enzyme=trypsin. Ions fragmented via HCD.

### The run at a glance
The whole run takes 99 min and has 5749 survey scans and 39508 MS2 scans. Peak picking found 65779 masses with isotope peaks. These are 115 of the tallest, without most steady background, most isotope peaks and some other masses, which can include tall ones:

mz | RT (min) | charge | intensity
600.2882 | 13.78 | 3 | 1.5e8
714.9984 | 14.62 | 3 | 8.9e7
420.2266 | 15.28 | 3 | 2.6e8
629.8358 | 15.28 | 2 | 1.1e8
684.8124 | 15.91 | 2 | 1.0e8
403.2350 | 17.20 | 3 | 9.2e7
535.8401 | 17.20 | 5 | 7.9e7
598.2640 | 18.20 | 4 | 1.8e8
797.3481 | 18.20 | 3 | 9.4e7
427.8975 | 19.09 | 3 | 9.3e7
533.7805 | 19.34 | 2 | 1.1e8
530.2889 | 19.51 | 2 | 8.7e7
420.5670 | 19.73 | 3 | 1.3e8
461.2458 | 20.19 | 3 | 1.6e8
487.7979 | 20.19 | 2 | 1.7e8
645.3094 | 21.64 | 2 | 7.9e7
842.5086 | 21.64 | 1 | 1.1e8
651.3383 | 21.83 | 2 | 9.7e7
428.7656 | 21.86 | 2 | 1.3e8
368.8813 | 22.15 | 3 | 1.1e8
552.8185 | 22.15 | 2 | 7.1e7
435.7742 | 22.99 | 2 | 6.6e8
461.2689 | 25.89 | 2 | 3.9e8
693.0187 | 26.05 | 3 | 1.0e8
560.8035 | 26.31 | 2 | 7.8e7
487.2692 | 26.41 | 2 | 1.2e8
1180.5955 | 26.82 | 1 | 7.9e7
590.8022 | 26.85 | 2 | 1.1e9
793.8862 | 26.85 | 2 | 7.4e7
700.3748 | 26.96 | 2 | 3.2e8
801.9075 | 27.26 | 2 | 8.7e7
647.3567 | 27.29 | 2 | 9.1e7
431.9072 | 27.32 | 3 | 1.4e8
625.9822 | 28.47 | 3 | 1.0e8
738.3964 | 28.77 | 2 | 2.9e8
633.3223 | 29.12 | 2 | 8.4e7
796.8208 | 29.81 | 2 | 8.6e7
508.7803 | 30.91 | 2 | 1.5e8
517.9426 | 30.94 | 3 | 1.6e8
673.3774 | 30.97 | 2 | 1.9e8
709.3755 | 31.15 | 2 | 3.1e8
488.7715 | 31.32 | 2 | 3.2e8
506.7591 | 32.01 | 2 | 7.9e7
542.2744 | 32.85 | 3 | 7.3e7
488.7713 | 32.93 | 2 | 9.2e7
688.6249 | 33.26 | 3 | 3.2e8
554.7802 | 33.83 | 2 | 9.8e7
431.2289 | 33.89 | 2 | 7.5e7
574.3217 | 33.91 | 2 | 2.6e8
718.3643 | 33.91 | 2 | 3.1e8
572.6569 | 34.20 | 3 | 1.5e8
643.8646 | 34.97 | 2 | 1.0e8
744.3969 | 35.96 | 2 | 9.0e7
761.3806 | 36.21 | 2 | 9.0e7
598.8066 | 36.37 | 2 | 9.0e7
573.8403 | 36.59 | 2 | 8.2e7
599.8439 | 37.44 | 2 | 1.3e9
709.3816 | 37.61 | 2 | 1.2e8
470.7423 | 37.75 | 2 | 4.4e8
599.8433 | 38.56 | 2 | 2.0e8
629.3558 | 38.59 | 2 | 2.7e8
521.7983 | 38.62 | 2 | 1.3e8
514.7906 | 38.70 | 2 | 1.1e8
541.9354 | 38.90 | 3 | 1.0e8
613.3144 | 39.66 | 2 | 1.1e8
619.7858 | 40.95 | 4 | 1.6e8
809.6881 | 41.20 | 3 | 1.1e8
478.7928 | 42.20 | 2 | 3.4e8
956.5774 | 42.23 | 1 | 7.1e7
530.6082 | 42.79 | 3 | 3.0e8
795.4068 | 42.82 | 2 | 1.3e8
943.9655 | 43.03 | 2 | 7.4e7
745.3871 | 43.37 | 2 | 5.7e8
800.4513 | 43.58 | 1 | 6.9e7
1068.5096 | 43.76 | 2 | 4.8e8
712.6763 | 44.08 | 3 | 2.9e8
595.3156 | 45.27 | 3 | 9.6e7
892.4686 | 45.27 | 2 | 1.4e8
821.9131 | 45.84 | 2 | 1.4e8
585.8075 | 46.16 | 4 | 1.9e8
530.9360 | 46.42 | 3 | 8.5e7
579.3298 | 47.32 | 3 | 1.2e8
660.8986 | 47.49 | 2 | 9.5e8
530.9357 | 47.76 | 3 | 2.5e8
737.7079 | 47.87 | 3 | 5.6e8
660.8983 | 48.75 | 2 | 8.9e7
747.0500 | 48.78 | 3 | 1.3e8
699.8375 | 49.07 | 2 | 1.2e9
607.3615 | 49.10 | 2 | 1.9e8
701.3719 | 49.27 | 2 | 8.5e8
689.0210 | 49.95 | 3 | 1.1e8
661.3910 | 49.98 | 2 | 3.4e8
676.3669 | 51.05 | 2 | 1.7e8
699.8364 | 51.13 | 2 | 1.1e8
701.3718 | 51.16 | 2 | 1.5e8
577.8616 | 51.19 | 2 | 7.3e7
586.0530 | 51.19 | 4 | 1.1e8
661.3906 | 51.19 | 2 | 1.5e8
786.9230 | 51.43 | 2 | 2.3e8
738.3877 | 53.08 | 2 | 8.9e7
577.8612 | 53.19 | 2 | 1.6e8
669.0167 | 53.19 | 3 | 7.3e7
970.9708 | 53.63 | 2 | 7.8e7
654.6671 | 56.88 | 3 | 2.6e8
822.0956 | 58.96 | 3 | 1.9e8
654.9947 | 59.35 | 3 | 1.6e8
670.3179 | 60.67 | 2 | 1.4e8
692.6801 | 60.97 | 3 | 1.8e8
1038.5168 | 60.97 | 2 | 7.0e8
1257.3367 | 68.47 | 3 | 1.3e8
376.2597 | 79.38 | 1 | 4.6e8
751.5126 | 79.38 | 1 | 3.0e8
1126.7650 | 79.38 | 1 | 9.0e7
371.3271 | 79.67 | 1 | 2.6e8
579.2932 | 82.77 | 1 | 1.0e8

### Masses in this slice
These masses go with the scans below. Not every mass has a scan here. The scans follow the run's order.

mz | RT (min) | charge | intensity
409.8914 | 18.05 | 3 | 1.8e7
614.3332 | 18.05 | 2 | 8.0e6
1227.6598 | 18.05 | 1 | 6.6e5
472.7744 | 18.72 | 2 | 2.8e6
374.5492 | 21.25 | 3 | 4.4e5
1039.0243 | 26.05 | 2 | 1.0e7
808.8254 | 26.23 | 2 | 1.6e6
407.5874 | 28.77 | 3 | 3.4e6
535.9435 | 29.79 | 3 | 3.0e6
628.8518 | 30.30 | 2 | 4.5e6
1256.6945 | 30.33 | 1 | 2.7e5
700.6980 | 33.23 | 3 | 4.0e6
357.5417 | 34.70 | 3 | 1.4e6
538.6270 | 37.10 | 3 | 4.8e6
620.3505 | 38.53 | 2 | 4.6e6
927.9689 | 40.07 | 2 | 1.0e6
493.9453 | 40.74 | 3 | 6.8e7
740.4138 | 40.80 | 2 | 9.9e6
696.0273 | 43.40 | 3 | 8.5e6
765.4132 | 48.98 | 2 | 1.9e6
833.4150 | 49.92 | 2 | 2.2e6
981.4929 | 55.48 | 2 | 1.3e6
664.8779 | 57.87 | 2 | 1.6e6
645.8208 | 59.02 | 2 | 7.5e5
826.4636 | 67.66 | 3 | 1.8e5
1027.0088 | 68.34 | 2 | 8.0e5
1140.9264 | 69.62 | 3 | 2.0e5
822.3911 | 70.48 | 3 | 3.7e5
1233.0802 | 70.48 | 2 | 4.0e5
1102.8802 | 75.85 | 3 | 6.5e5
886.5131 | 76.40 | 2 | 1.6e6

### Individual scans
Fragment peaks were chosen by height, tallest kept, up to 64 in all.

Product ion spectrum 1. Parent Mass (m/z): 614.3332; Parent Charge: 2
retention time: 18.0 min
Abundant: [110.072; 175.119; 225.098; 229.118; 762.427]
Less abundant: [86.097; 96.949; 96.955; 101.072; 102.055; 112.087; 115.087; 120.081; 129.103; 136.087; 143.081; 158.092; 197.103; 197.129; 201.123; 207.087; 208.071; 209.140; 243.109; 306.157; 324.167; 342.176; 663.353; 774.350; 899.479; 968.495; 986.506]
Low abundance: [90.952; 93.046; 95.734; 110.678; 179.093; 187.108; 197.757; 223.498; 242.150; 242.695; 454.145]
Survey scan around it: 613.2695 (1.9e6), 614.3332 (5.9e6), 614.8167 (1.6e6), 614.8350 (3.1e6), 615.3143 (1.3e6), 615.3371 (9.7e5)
Suggested sequence: AAVSHVNQVFR, probability 0.99
Labelled peaks:
imm. Q 101.072
imm. H 110.072
imm. R-NH3 112.087
a(2) 115.087
imm. F 120.081
b(2) 143.081
y(1)-NH3 158.092
y(1) 175.119
internal-VS 187.108
internal-SH-CO 197.103
internal-SH-H2O 207.087
internal-SH 225.098
b(3) 242.150
internal-NQ 243.109
internal-VSH-H2O 306.157
internal-VSH 324.167
internal-VNQ 342.176
y(5) 663.353
y(6) 762.427
y(7) 899.479
y(8)-H2O 968.495
y(8) 986.506

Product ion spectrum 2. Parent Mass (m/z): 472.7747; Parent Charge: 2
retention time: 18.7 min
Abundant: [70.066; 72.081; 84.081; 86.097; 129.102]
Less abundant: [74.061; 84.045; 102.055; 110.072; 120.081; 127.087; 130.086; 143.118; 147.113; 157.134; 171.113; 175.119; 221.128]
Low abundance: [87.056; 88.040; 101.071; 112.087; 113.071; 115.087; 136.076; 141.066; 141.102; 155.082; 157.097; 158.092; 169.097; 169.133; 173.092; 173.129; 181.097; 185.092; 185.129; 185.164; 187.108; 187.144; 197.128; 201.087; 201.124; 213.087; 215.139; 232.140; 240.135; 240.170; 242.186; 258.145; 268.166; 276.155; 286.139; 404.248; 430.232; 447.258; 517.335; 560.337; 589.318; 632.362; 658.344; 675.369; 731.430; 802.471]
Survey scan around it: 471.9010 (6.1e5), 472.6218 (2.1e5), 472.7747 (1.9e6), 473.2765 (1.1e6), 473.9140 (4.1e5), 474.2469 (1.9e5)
Suggested sequence: (+43.01)-VAVDLKEK, probability 0.55; alternatively VAVDLK(+43.01)EK, probability 0.15
Labelled peaks for the leading candidate:
imm. V 72.081
imm. E-H2O 84.045
imm. K-NH3 84.081
imm. L/I 86.097
imm. D 88.040
imm. E 102.055
a(1) 115.087
y(1)-H2O 129.102
y(1)-NH3 130.086
y(1) 147.113
y(2)-H2O 258.145
y(2) 276.155
internal-AVD 286.139
y(3) 404.248
y(4) 517.335
y(5) 632.362
y(6) 731.430
y(7) 802.471

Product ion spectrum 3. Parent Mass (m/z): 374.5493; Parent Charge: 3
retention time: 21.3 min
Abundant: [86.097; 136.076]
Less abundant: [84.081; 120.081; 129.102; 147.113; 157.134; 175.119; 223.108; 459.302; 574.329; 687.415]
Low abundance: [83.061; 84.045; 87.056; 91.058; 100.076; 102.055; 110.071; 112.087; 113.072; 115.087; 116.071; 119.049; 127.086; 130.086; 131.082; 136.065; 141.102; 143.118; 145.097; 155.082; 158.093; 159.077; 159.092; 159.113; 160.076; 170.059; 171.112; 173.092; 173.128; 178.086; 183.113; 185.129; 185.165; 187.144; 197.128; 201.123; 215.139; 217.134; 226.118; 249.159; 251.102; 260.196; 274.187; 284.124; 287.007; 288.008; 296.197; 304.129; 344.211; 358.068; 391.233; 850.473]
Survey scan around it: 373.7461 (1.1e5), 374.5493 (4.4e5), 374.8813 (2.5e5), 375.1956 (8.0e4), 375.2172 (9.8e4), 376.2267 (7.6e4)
Suggested sequence: not identified

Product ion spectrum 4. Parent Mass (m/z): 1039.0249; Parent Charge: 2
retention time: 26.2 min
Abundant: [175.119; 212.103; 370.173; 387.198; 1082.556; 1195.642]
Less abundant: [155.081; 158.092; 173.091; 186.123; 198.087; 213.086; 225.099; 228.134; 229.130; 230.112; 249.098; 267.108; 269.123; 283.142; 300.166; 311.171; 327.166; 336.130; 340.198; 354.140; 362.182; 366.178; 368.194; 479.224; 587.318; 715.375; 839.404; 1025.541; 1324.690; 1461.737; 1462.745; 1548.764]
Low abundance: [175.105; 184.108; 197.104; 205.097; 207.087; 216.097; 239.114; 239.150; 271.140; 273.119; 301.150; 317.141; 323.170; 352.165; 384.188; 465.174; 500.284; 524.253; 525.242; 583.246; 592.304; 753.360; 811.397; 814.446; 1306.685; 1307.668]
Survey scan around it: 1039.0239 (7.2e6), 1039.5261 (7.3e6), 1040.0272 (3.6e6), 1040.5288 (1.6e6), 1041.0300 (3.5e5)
Suggested sequence: (+43.01)-GKATQSHELGPNVQSLPDR, probability 0.45; alternatively GK(+43.01)ATQSHELGPNVQSLPDR, probability 0.45
Labelled peaks for the leading candidate:
internal-GP 155.081
y(1)-NH3 158.092
internal-AT 173.091
y(1) 175.119
internal-SH-CO 197.104
internal-QS-H2O 198.087
internal-SH-H2O 207.087
b(2)-NH3 212.103
internal-PD 213.086
internal-QS 216.097
internal-SH 225.099
internal-VQ 228.134
b(2) 229.130
internal-TQ 230.112
internal-HE-CO 239.114
internal-HE-H2O 249.098
internal-HE 267.108
internal-GPN 269.123
y(2)-NH3 273.119
b(3)-NH3 283.142
b(3) 300.166
internal-ATQ 301.150
internal-PNV 311.171
internal-SHE-H2O 336.130
internal-SHE 354.140
internal-GPNV 368.194
y(3)-NH3 370.173
b(4)-NH3 384.188
y(3) 387.198
y(4) 500.284
y(5) 587.318
y(6) 715.375
b(7) 753.360
y(7) 814.446
y(9) 1025.541
y(10) 1082.556
y(11) 1195.642
y(12)-H2O 1306.685
y(12)-NH3 1307.668
y(12) 1324.690
y(13) 1461.737
y(13) isotope 1462.745
y(14) 1548.764

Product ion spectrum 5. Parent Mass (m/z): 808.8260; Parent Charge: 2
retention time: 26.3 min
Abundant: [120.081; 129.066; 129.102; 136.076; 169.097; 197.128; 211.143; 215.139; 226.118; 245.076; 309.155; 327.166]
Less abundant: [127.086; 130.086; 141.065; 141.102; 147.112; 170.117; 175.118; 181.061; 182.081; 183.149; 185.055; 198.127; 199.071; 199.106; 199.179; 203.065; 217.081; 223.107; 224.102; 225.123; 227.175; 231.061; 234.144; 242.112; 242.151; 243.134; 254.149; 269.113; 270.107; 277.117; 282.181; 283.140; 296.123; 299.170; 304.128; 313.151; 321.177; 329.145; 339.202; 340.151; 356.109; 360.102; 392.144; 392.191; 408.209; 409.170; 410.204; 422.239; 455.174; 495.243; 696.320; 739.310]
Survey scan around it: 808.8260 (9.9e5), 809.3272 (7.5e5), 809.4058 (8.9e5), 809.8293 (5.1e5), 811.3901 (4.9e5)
Suggested sequence: EIDDEFEDESSSSK, probability 0.95
Labelled peaks:
imm. F 120.081
y(1)-H2O 129.102
y(1)-NH3 130.086
y(1) 147.112
a(2) 215.139
b(2)-H2O 225.123
y(2) 234.144
b(2) 243.134
y(3) 321.177
b(3)-H2O 340.151
internal-DDE 360.102
internal-DEF 392.144
y(4) 408.209
b(4)-H2O 455.174
y(5) 495.243
y(7) 739.310

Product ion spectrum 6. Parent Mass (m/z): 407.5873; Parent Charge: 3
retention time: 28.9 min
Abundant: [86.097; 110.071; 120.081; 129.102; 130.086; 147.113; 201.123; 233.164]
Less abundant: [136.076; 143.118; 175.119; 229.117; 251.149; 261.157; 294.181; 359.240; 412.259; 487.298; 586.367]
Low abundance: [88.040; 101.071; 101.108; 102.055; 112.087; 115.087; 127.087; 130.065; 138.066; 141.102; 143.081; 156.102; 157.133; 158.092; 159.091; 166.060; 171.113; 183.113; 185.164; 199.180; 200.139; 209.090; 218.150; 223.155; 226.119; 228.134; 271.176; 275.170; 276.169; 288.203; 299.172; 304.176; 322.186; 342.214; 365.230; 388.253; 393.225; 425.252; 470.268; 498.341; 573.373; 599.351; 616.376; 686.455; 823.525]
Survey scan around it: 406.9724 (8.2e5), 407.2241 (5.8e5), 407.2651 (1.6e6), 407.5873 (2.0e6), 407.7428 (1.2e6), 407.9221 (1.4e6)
Suggested sequence: no peptide assigned

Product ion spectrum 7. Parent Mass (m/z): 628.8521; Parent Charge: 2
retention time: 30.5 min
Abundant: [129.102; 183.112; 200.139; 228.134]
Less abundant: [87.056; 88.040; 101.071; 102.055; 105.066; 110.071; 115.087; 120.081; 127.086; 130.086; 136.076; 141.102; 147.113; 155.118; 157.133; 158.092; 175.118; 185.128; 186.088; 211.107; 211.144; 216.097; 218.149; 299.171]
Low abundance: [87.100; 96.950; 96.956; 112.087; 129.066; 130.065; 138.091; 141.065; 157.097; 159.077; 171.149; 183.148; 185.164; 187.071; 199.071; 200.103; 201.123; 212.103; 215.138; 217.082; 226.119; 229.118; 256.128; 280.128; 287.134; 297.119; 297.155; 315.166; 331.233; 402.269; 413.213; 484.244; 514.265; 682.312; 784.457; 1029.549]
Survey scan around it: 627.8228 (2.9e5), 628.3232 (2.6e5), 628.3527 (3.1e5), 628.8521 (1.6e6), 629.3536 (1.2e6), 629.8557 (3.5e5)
Suggested sequence: NLSQANLNALAK, probability 0.99
Labelled peaks:
a(1) 87.056
imm. Q 101.071
y(1)-H2O 129.102
y(1)-NH3 130.086
y(1) 147.113
a(2) 200.139
y(2)-NH3 201.123
b(2)-NH3 211.107
y(2) 218.149
b(2) 228.134
internal-SQA 287.134
b(3)-H2O 297.155
internal-ANL 299.171
b(3) 315.166
y(3) 331.233
y(4) 402.269
internal-ANLN 413.213
b(5) 514.265

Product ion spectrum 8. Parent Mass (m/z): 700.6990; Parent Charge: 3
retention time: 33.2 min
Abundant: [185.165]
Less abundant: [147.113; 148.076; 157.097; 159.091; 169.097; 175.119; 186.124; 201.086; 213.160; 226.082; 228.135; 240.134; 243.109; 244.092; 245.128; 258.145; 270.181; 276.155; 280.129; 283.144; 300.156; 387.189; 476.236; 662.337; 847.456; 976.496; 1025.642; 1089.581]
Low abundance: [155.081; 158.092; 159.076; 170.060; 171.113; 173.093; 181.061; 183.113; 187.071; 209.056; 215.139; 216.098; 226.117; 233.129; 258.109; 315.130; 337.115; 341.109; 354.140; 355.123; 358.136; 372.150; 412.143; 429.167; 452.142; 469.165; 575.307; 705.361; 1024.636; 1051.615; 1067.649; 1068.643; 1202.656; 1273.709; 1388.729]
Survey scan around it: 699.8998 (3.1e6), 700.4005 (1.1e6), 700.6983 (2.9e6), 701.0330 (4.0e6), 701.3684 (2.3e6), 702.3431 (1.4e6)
Suggested sequence: IVGAENQDAILEK(+57.02)SVAEEK, probability 0.90
Labelled peaks:
y(1) 147.113
internal-VG 157.097
internal-DA-CO 159.076
internal-VA 171.113
internal-AE-CO 173.093
a(2) 185.165
internal-DA 187.071
internal-AE 201.086
b(2) 213.160
internal-EN-CO 216.098
internal-EN-H2O 226.082
internal-VGA 228.135
internal-NQ 243.109
internal-EN 244.092
internal-GAE 258.109
y(2)-H2O 258.145
b(3) 270.181
y(2) 276.155
internal-DAI 300.156
internal-AEN 315.130
internal-ENQ-H2O 354.140
internal-NQD 358.136
internal-ENQ 372.150
y(3)-H2O 387.189
y(4) 476.236
y(5) 575.307
y(6) 662.337
y(7) 847.456
y(8) 976.496
y(9) 1089.581
y(10) 1202.656
y(11) 1273.709
y(12) 1388.729

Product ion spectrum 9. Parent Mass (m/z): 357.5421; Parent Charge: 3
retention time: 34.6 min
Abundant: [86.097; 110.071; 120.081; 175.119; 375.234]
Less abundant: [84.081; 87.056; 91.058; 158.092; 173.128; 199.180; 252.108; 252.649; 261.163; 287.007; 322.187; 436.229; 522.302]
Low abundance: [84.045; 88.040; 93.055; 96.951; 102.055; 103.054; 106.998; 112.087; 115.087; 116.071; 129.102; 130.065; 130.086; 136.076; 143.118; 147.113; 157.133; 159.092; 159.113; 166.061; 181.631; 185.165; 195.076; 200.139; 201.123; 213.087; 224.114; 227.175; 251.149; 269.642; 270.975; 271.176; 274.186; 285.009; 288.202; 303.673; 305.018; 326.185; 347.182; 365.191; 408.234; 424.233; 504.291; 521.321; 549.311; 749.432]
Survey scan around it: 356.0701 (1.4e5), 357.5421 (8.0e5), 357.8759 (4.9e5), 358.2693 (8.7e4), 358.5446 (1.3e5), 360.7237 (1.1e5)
Suggested sequence: ALHNLFSIR, probability 0.99
Labelled peaks:
imm. L/I 86.097
imm. N 87.056
imm. H 110.071
imm. R-NH3 112.087
imm. F 120.081
a(2) 157.133
y(1)-NH3 158.092
internal-SI-CO 173.128
y(1) 175.119
internal-SI 201.123
internal-HN-CO 224.114
internal-LH 251.149
internal-HN 252.108
y(4)-H2O^2+ 252.649
y(2)-NH3 271.176
y(2) 288.202
b(3) 322.187
internal-LHN 365.191
y(3) 375.234
a(4) 408.234
b(4) 436.229
y(4)-H2O 504.291
a(5) 521.321
y(4) 522.302
b(5) 549.311
y(6) 749.432

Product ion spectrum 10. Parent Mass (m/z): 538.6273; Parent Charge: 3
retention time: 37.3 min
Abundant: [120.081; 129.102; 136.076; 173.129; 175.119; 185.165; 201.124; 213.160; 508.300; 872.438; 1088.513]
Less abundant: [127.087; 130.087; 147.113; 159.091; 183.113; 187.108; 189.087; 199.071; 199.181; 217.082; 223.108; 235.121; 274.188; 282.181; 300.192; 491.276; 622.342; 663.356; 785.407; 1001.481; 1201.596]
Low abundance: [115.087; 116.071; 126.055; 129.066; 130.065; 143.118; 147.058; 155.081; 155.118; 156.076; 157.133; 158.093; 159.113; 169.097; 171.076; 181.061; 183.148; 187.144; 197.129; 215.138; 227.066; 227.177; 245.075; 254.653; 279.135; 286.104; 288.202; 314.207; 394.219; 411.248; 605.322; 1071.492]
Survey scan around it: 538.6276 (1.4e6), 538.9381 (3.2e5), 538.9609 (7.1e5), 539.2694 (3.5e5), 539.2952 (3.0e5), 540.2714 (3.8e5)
Suggested sequence: IVSLLSESYNPHVR, probability 0.99
Labelled peaks:
imm. Y 136.076
y(1)-NH3 158.093
internal-VS-CO 159.113
internal-VS-H2O 169.097
internal-SL-CO 173.129
y(1) 175.119
internal-SL-H2O 183.113
a(2) 185.165
internal-VS 187.108
internal-SE-CO 189.087
internal-SE-H2O 199.071
internal-LL-CO 199.181
internal-SL 201.124
b(2) 213.160
internal-SE 217.082
internal-LL 227.177
internal-PH 235.121
y(4)^2+ 254.653
y(2) 274.188
b(3)-H2O 282.181
b(3) 300.192
internal-SLL 314.207
y(3)-NH3 394.219
y(3) 411.248
y(4)-NH3 491.276
y(4) 508.300
y(5)-NH3 605.322
y(5) 622.342
y(6) 785.407
y(7) 872.438
y(8) 1001.481
y(9)-NH3 1071.492
y(9) 1088.513
y(10) 1201.596

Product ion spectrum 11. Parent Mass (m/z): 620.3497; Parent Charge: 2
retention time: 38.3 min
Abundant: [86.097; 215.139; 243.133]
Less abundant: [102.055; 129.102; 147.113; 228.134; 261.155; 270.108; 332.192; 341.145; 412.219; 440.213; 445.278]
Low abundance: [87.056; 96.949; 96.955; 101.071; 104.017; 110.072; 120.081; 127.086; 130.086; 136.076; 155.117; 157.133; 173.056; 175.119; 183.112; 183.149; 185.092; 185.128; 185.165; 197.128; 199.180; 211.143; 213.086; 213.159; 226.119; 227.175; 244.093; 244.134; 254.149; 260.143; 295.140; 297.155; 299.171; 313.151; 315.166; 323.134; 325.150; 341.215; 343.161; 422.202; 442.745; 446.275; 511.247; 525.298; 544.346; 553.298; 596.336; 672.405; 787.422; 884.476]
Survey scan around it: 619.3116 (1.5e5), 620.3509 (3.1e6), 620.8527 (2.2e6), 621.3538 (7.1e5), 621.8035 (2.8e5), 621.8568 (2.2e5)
Suggested sequence: LEIPDGAVIANK, probability 0.99
Labelled peaks:
imm. L/I 86.097
imm. N 87.056
imm. E 102.055
y(1)-H2O 129.102
y(1)-NH3 130.086
y(1) 147.113
internal-IA-CO 157.133
internal-DG 173.056
internal-IP-CO 183.149
internal-PD-CO 185.092
internal-IA 185.128
internal-VI-CO 185.165
internal-IP 211.143
internal-PD 213.086
internal-VI 213.159
a(2) 215.139
internal-GAV 228.134
b(2) 243.133
internal-DGA 244.093
y(2) 261.155
internal-PDG 270.108
internal-IAN 299.171
y(3)-NH3 315.166
y(3) 332.192
internal-PDGA 341.145
internal-GAVI 341.215
internal-DGAV 343.161
internal-PDGAV 440.213
y(9)^2+ 442.745
y(4) 445.278
y(5) 544.346
internal-PDGAVI 553.298
y(7) 672.405
y(8) 787.422
y(9) 884.476

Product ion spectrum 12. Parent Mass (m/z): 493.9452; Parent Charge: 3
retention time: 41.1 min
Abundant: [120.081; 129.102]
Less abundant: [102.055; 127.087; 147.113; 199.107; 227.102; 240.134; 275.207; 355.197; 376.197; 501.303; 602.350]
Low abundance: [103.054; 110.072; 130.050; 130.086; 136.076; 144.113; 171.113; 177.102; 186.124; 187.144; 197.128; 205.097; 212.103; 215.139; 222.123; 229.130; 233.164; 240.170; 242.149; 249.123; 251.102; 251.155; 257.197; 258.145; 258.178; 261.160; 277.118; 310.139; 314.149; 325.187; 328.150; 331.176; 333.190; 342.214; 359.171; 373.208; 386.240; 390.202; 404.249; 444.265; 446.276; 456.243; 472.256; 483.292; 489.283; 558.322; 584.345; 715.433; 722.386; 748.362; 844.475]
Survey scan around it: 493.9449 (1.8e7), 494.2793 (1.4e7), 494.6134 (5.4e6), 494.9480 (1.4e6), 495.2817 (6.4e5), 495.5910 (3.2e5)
Suggested sequence: FGK(+43.01)LFEITPEKK, probability 0.85
Labelled peaks:
imm. E 102.055
imm. F 120.081
y(1)-H2O 129.102
y(1)-NH3 130.086
y(1) 147.113
internal-TP-CO 171.113
a(2) 177.102
internal-IT-CO 187.144
internal-IT-H2O 197.128
internal-TP 199.107
b(2) 205.097
internal-IT 215.139
internal-PE 227.102
internal-GK(+43.01) 229.130
internal-LF-CO 233.164
internal-EK-H2O 240.134
y(4)-H2O^2+ 242.149
internal-FE-CO 249.123
y(4)^2+ 251.155
y(2)-H2O 257.197
internal-EK 258.145
y(2)-NH3 258.178
internal-LF 261.160
y(2) 275.207
internal-FE 277.118
internal-TPE-H2O 310.139
internal-TPE 328.150
internal-GK(+43.01)L 342.214
internal-PEK 355.197
b(3)-NH3 359.171
b(3) 376.197
y(3)-H2O 386.240
internal-LFE 390.202
y(3) 404.249
internal-TPEK 456.243
b(4)-NH3 472.256
y(4)-H2O 483.292
b(4) 489.283
y(4) 501.303
y(5)-H2O 584.345
y(5) 602.350
y(6) 715.433
b(6)-NH3 748.362
y(7) 844.475

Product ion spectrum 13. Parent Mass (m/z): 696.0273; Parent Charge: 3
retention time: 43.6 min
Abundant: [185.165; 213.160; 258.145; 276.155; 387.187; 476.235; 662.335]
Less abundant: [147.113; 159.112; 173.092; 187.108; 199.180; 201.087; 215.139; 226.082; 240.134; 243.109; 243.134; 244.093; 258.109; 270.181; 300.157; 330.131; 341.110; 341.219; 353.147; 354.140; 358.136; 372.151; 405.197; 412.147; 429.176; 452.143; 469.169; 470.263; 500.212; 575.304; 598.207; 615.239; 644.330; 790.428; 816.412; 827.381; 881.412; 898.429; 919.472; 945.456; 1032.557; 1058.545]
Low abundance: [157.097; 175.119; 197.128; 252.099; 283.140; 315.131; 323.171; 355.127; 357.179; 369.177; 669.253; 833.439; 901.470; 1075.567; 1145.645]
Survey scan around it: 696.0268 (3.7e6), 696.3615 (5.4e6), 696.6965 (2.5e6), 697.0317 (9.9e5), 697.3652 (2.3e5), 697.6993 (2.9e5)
Suggested sequence: IVGAENQDAILEK(+43.01)SVAEEK, probability 0.40
Labelled peaks:
y(1) 147.113
internal-VG 157.097
internal-SV-CO 159.112
internal-AE-CO 173.092
a(2) 185.165
internal-SV 187.108
internal-AE 201.087
b(2) 213.160
internal-LE-CO 215.139
internal-EN-H2O 226.082
internal-NQ 243.109
internal-LE 243.134
internal-EN 244.093
internal-GAE 258.109
y(2)-H2O 258.145
b(3) 270.181
y(2) 276.155
internal-DAI 300.157
internal-AEN 315.131
internal-AEE 330.131
b(4) 341.219
internal-ENQ-H2O 354.140
internal-VGAE 357.179
internal-NQD 358.136
internal-ENQ 372.151
y(3)-H2O 387.187
y(3) 405.197
internal-NQDA 429.176
b(5) 470.263
y(4) 476.235
y(5) 575.304
y(6)-H2O 644.330
y(6) 662.335
y(7)-NH3 816.412
y(7) 833.439
b(9) 898.429
y(8)-NH3 945.456
y(9)-NH3 1058.545
y(9) 1075.567

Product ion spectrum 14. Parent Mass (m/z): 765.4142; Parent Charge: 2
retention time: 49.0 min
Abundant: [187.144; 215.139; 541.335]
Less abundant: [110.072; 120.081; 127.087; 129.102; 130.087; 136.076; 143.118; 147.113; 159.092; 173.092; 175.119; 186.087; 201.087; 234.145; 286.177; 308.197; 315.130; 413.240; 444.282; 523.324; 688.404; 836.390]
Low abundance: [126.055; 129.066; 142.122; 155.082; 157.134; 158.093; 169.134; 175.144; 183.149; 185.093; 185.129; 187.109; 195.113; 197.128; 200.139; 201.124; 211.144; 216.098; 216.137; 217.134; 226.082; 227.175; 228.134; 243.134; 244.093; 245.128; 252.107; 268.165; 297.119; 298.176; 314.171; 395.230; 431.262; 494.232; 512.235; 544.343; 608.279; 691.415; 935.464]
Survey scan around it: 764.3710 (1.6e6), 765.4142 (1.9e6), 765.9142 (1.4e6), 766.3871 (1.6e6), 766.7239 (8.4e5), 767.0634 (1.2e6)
Suggested sequence: TLAENAELFPPLSK, probability 0.99
Labelled peaks:
imm. F 120.081
y(1)-H2O 129.102
y(1)-NH3 130.087
y(1) 147.113
internal-LA-CO 157.134
internal-NA-CO 158.093
internal-AE-CO 173.092
internal-PL-CO 183.149
internal-LA 185.129
internal-NA 186.087
a(2) 187.144
internal-PP 195.113
b(2)-H2O 197.128
internal-AE 201.087
internal-LS 201.124
internal-PL 211.144
b(2) 215.139
internal-EN-CO 216.098
y(2)-H2O 216.137
internal-FP-CO 217.134
internal-EN-H2O 226.082
y(2) 234.145
internal-EL 243.134
internal-EN 244.093
internal-FP 245.128
b(3)-H2O 268.165
b(3) 286.177
internal-AEN-H2O 297.119
internal-PLS 298.176
internal-PPL 308.197
internal-LAE 314.171
internal-AEN 315.130
internal-PPLS 395.230
y(4) 444.282
b(5)-NH3 512.235
y(5)-H2O 523.324
y(5) 541.335
y(6) 688.404

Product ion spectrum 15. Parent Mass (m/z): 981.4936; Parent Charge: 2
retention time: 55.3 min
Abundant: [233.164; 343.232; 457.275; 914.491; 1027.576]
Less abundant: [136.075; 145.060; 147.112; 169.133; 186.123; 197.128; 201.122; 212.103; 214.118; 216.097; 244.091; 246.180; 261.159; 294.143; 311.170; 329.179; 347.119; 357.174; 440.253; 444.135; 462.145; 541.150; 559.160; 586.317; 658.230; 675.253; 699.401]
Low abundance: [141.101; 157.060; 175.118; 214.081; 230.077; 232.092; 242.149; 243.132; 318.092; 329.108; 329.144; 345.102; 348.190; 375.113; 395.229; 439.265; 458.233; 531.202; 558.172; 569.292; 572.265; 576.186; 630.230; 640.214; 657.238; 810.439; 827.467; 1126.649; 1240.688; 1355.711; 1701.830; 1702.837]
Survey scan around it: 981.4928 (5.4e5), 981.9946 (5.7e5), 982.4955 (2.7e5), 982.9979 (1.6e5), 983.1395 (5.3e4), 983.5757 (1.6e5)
Suggested sequence: FLSGSDDNVISQIENPVK, probability 0.99
Labelled peaks:
internal-SG 145.060
y(1) 147.112
internal-PV-CO 169.133
internal-NV-CO 186.123
internal-PV 197.128
internal-LS 201.122
internal-NP 212.103
internal-SGS-H2O 214.081
internal-NV 214.118
internal-SQ 216.097
internal-DN 230.077
internal-SGS 232.092
a(2) 233.164
internal-QI 242.149
internal-IE 243.132
internal-EN 244.091
y(2) 246.180
b(2) 261.159
internal-NPV 311.170
internal-SDD 318.092
internal-DNV 329.144
internal-ISQ 329.179
y(3) 343.232
internal-DDN 345.102
internal-SGSD 347.119
b(3) 348.190
internal-IEN 357.174
internal-GSDD 375.113
y(4)-H2O 439.265
y(4)-NH3 440.253
y(4) 457.275
y(5)-NH3 569.292
y(5) 586.317
y(6) 699.401
y(7)-NH3 810.439
y(7) 827.467
y(8) 914.491
y(9) 1027.576
y(10) 1126.649
y(11) 1240.688
y(12) 1355.711
y(16) 1701.830
y(16) isotope 1702.837

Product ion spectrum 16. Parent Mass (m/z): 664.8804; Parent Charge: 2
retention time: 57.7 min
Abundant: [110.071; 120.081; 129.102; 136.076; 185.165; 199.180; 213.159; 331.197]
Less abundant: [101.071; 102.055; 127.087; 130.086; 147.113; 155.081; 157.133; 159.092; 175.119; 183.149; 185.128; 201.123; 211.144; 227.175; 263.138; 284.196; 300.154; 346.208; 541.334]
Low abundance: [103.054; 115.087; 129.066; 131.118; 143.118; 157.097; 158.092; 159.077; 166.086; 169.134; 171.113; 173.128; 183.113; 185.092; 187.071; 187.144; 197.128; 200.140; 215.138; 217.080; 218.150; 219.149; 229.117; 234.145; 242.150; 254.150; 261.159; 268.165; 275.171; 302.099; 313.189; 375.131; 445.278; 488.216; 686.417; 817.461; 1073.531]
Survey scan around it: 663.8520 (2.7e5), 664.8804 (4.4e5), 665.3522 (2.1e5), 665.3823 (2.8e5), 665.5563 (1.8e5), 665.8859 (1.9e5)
Suggested sequence: LVALDMGALVAGAK, probability 0.90
Labelled peaks:
y(1)-H2O 129.102
y(1)-NH3 130.086
y(1) 147.113
a(2) 185.165
y(2)-H2O 200.140
y(2)-NH3 201.123
b(2) 213.159
y(2) 218.150
internal-GAL 242.150
y(3) 275.171
b(3) 284.196
internal-ALD 300.154
y(4) 346.208
internal-DMGA 375.131
y(5) 445.278
y(6)-NH3 541.334
y(8) 686.417
y(9) 817.461

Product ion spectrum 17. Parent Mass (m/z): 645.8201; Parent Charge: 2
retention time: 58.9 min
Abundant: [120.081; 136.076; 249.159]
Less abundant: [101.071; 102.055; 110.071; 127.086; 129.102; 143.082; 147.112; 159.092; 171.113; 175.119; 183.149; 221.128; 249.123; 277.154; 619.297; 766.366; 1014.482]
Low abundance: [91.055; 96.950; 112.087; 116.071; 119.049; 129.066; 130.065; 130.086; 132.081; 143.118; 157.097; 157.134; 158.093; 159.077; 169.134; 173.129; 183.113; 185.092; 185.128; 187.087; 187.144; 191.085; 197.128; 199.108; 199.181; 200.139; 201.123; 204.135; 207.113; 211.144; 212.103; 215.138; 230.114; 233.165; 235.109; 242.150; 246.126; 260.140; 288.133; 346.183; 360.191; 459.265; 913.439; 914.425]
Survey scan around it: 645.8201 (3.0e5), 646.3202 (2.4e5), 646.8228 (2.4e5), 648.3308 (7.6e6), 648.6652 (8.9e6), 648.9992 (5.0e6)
Suggested sequence: YLTFFC(+57.02)LGNR, probability 0.99
Labelled peaks:
imm. R-NH3 112.087
imm. F 120.081
imm. Y 136.076
internal-LG-CO 143.118
y(1)-NH3 158.093
internal-LG 171.113
y(1) 175.119
internal-LT-CO 187.144
internal-LT-H2O 197.128
internal-LT 215.138
internal-TF-CO 221.128
internal-TF 249.123
a(2) 249.159
b(2) 277.154
y(3) 346.183
b(3)-H2O 360.191
y(4) 459.265
y(5) 619.297
y(6) 766.366
y(7) 913.439
y(8) 1014.482

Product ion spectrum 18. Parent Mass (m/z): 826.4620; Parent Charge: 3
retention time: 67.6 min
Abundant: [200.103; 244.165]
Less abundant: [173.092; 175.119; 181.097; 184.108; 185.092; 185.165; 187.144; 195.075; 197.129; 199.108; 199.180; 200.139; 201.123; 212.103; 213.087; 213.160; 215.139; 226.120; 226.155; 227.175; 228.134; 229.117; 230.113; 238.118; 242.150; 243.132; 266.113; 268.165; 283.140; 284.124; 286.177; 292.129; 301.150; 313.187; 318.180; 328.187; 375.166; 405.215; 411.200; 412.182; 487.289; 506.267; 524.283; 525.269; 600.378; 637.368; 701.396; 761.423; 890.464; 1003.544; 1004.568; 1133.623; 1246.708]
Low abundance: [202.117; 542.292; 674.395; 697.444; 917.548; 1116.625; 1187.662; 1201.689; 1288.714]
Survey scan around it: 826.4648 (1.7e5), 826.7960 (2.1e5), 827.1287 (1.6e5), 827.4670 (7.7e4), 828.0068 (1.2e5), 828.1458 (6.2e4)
Suggested sequence: QTAQLIYQTALLESGFLLKDPK, probability 0.90
Labelled peaks:
internal-TA 173.092
internal-LI-CO 199.180
internal-AQ 200.103
a(2) 202.117
b(2)-H2O 212.103
b(2)-NH3 213.087
internal-LE-CO 215.139
y(2)-H2O 226.155
internal-LI 227.175
b(2) 230.113
internal-QL 242.150
internal-LE 243.132
y(2) 244.165
internal-TAL-H2O 268.165
b(3)-H2O 283.140
b(3)-NH3 284.124
internal-TAL 286.177
internal-YQ 292.129
b(3) 301.150
internal-AQL 313.187
internal-GFL 318.180
internal-IYQ 405.215
b(4)-H2O 411.200
b(4)-NH3 412.182
y(4) 487.289
b(5)-H2O 524.283
b(5)-NH3 525.269
b(5) 542.292
y(5) 600.378
b(6)-H2O 637.368
y(8) 917.548
y(9) 1004.568
y(10) 1133.623
y(11) 1246.708

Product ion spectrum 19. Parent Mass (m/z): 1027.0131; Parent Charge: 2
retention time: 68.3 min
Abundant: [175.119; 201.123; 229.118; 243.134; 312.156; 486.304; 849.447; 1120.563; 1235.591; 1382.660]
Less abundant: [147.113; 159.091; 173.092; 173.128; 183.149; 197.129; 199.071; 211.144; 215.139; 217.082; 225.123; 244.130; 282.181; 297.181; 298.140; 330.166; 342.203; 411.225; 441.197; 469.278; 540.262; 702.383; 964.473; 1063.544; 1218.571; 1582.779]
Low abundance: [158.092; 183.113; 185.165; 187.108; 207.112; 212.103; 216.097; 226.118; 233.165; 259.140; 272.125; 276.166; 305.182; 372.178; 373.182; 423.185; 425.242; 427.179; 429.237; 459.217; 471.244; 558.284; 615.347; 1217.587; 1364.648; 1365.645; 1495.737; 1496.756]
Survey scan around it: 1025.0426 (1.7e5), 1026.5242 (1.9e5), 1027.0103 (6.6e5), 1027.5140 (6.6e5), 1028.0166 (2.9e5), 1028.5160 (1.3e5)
Suggested sequence: VEIESLFDGVDFSEPLTR, probability 0.99
Labelled peaks:
y(1)-NH3 158.092
y(1) 175.119
internal-PL-CO 183.149
internal-LT-H2O 197.129
internal-ES-H2O 199.071
a(2) 201.123
internal-PL 211.144
internal-LT 215.139
internal-ES 217.082
internal-EI-H2O 225.123
b(2) 229.118
internal-EI 243.134
y(2)-NH3 259.140
internal-DGV 272.125
y(2) 276.166
internal-IES-H2O 312.156
internal-IES 330.166
b(3) 342.203
internal-EIE 372.178
y(4)-NH3 469.278
b(4) 471.244
y(4) 486.304
b(5)-H2O 540.262
y(5) 615.347
y(6) 702.383
y(7) 849.447
y(8) 964.473
y(9) 1063.544
y(10) 1120.563
y(11)-H2O 1217.587
y(11)-NH3 1218.571
y(11) 1235.591
y(12)-H2O 1364.648
y(12)-NH3 1365.645
y(12) 1382.660
y(13) 1495.737
y(14) 1582.779

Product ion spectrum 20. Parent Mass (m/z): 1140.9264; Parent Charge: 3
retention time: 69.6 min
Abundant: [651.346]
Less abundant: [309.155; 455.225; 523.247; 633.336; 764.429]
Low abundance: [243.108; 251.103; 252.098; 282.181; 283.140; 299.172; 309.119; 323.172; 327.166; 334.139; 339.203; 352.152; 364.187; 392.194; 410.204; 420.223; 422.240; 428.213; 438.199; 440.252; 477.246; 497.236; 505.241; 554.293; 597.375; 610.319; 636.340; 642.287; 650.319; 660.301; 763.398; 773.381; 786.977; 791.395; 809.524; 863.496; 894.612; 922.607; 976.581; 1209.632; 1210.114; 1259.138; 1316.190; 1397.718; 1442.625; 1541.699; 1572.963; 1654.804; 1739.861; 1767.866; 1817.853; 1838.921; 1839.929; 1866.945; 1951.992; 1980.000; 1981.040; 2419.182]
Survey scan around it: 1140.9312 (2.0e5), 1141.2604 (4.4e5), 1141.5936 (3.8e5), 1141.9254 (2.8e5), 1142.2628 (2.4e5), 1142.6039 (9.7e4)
Suggested sequence: LPAGTTSYLVNQDDEEDLRLVDLVIPVN(-17.03)GPGK, probability 0.30
Labelled peaks:
internal-NQ 243.108
internal-SY 251.103
internal-N(-17.03)GP 252.098
b(3) 282.181
internal-N(-17.03)GPG 309.119
internal-PAGT 327.166
internal-TSY-H2O 334.139
b(4) 339.203
internal-TSY 352.152
internal-SYL 364.187
b(5)-H2O 422.240
internal-PAGTT 428.213
y(5)-NH3 438.199
b(5) 440.252
y(5) 455.225
internal-PVN(-17.03)GPG 505.241
y(6) 554.293
b(7)-H2O 610.319
y(7) 651.346
a(8) 763.398
y(8) 764.429
b(8)-H2O 773.381
y(15)^2+ 786.977
b(8) 791.395
y(9) 863.496
y(10) 976.581
y(23)^2+ 1259.138

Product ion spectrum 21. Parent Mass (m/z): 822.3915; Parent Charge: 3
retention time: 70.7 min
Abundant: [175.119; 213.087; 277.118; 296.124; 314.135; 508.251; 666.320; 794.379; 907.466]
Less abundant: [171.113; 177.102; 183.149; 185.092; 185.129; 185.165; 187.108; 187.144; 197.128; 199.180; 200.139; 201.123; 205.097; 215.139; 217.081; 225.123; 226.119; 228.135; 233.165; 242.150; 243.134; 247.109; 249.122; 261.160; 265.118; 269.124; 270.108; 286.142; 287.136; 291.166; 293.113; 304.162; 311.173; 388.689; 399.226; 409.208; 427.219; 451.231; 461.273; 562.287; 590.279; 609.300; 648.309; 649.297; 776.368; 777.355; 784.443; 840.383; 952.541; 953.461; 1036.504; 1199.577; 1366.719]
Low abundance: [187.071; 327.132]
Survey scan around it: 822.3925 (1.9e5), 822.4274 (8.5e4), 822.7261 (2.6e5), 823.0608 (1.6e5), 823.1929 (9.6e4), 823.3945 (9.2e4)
Suggested sequence: LAPDTLYSEFEYELQGTGFER, probability 0.99
Labelled peaks:
y(1) 175.119
internal-GF-CO 177.102
internal-PD-CO 185.092
b(2) 185.129
internal-TL-CO 187.144
internal-TL-H2O 197.128
internal-GF 205.097
internal-PD 213.087
internal-TL 215.139
internal-DT 217.081
internal-EL-H2O 225.123
y(3)^2+ 226.119
internal-LQ 242.150
internal-EL 243.134
internal-EF-CO 249.122
internal-EY-CO 265.118
internal-EF 277.118
y(2)-NH3 287.136
internal-EY 293.113
internal-PDT-H2O 296.124
y(2) 304.162
internal-PDT 314.135
y(7)-H2O^2+ 388.689
internal-PDTL 427.219
y(3) 451.231
y(4) 508.251
internal-PDTLY 590.279
y(5) 609.300
y(6)-H2O 648.309
y(6)-NH3 649.297
y(6) 666.320
y(7)-H2O 776.368
y(7)-NH3 777.355
y(7) 794.379
y(8) 907.466
y(9) 1036.504
y(10) 1199.577

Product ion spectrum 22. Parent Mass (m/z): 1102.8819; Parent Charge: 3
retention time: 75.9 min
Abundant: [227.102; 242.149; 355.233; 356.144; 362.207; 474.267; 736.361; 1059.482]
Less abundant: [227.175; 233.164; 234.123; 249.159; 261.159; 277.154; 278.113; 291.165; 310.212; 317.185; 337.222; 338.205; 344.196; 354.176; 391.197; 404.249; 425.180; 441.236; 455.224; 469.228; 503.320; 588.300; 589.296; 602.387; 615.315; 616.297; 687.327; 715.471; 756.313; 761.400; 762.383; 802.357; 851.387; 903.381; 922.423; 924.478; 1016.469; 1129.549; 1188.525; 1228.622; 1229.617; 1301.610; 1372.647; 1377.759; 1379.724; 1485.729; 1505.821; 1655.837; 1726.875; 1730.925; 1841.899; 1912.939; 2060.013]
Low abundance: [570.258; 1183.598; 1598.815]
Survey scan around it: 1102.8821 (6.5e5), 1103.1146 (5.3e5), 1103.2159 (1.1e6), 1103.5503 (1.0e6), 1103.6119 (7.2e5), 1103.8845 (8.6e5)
Suggested sequence: QLIYNFPEELFADAGILAIEHADFDGIER, probability 0.99
Labelled peaks:
internal-PE 227.102
internal-LI 227.175
internal-LF-CO 233.164
b(2) 242.149
internal-IY-CO 249.159
internal-LF 261.159
internal-IY 277.154
internal-YN 278.113
b(3)-H2O 337.222
b(3)-NH3 338.205
b(3) 355.233
internal-PEE 356.144
internal-IYN 391.197
internal-YNF 425.180
internal-PEEL 469.228
y(4) 474.267
y(5) 589.296
b(5)-NH3 615.315
internal-PEELF 616.297
y(6) 736.361
b(6)-H2O 761.400
b(6)-NH3 762.383
y(7) 851.387
y(8) 922.423
y(9) 1059.482
y(10) 1188.525
b(22)^2+ 1228.622
b(10)-H2O 1229.617
y(11) 1301.610
y(12) 1372.647
y(13) 1485.729
y(14) 1598.815
y(15) 1655.837
y(16) 1726.875
y(17) 1841.899
y(18) 1912.939
y(19) 2060.013
Looks chimeric with: TIFLPQQTDADFILVVLSGK/2 at m/z 1103.11, with y(3) 291.165, b(3) 362.207, y(4) 404.249, y(5) 503.320, y(6) 602.387, y(7) 715.471, y(13) 1377.759, y(14) 1505.821, y(16) 1730.925

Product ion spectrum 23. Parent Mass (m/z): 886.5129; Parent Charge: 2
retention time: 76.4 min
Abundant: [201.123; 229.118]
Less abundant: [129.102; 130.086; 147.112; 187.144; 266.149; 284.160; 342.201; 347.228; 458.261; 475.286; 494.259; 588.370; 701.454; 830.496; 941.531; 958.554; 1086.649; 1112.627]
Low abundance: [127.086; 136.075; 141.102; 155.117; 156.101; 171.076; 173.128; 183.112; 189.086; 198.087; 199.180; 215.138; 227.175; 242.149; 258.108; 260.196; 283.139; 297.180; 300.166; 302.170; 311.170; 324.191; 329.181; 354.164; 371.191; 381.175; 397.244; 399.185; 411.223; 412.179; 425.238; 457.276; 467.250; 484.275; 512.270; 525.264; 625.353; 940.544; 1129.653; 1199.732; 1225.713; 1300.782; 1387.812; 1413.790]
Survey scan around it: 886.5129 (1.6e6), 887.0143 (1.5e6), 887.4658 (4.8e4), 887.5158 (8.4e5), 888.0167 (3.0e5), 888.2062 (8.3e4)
Suggested sequence: not identified

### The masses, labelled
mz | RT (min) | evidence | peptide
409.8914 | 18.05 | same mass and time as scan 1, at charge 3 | AAVSHVNQVFR
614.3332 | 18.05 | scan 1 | AAVSHVNQVFR
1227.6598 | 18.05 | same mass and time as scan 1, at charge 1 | AAVSHVNQVFR
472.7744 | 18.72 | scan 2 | (+43.01)-VAVDLKEK (uncertain)
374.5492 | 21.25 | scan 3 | not assigned
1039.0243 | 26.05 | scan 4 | (+43.01)-GKATQSHELGPNVQSLPDR (site uncertain)
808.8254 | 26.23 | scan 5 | EIDDEFEDESSSSK
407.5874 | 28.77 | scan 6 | not assigned
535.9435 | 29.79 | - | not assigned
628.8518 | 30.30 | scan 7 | NLSQANLNALAK
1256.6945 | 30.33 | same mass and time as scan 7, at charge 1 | NLSQANLNALAK
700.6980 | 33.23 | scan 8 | IVGAENQDAILEK(+57.02)SVAEEK
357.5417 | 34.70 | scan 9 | ALHNLFSIR
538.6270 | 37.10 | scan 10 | IVSLLSESYNPHVR
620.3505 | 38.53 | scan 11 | LEIPDGAVIANK
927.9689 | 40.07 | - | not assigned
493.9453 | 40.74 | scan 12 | FGK(+43.01)LFEITPEKK
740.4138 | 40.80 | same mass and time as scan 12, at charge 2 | FGK(+43.01)LFEITPEKK
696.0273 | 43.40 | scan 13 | IVGAENQDAILEK(+43.01)SVAEEK (only a guess)
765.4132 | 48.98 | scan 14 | TLAENAELFPPLSK
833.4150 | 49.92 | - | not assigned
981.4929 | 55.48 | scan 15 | FLSGSDDNVISQIENPVK
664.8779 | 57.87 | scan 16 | LVALDMGALVAGAK
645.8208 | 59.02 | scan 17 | YLTFFC(+57.02)LGNR
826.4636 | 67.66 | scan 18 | QTAQLIYQTALLESGFLLKDPK
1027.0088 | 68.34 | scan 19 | VEIESLFDGVDFSEPLTR
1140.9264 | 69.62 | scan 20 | LPAGTTSYLVNQDDEEDLRLVDLVIPVN(-17.03)GPGK (only a guess)
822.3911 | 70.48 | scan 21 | LAPDTLYSEFEYELQGTGFER
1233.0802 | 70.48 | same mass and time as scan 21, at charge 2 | LAPDTLYSEFEYELQGTGFER
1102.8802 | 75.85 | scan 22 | QLIYNFPEELFADAGILAIEHADFDGIER
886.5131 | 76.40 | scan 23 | not assigned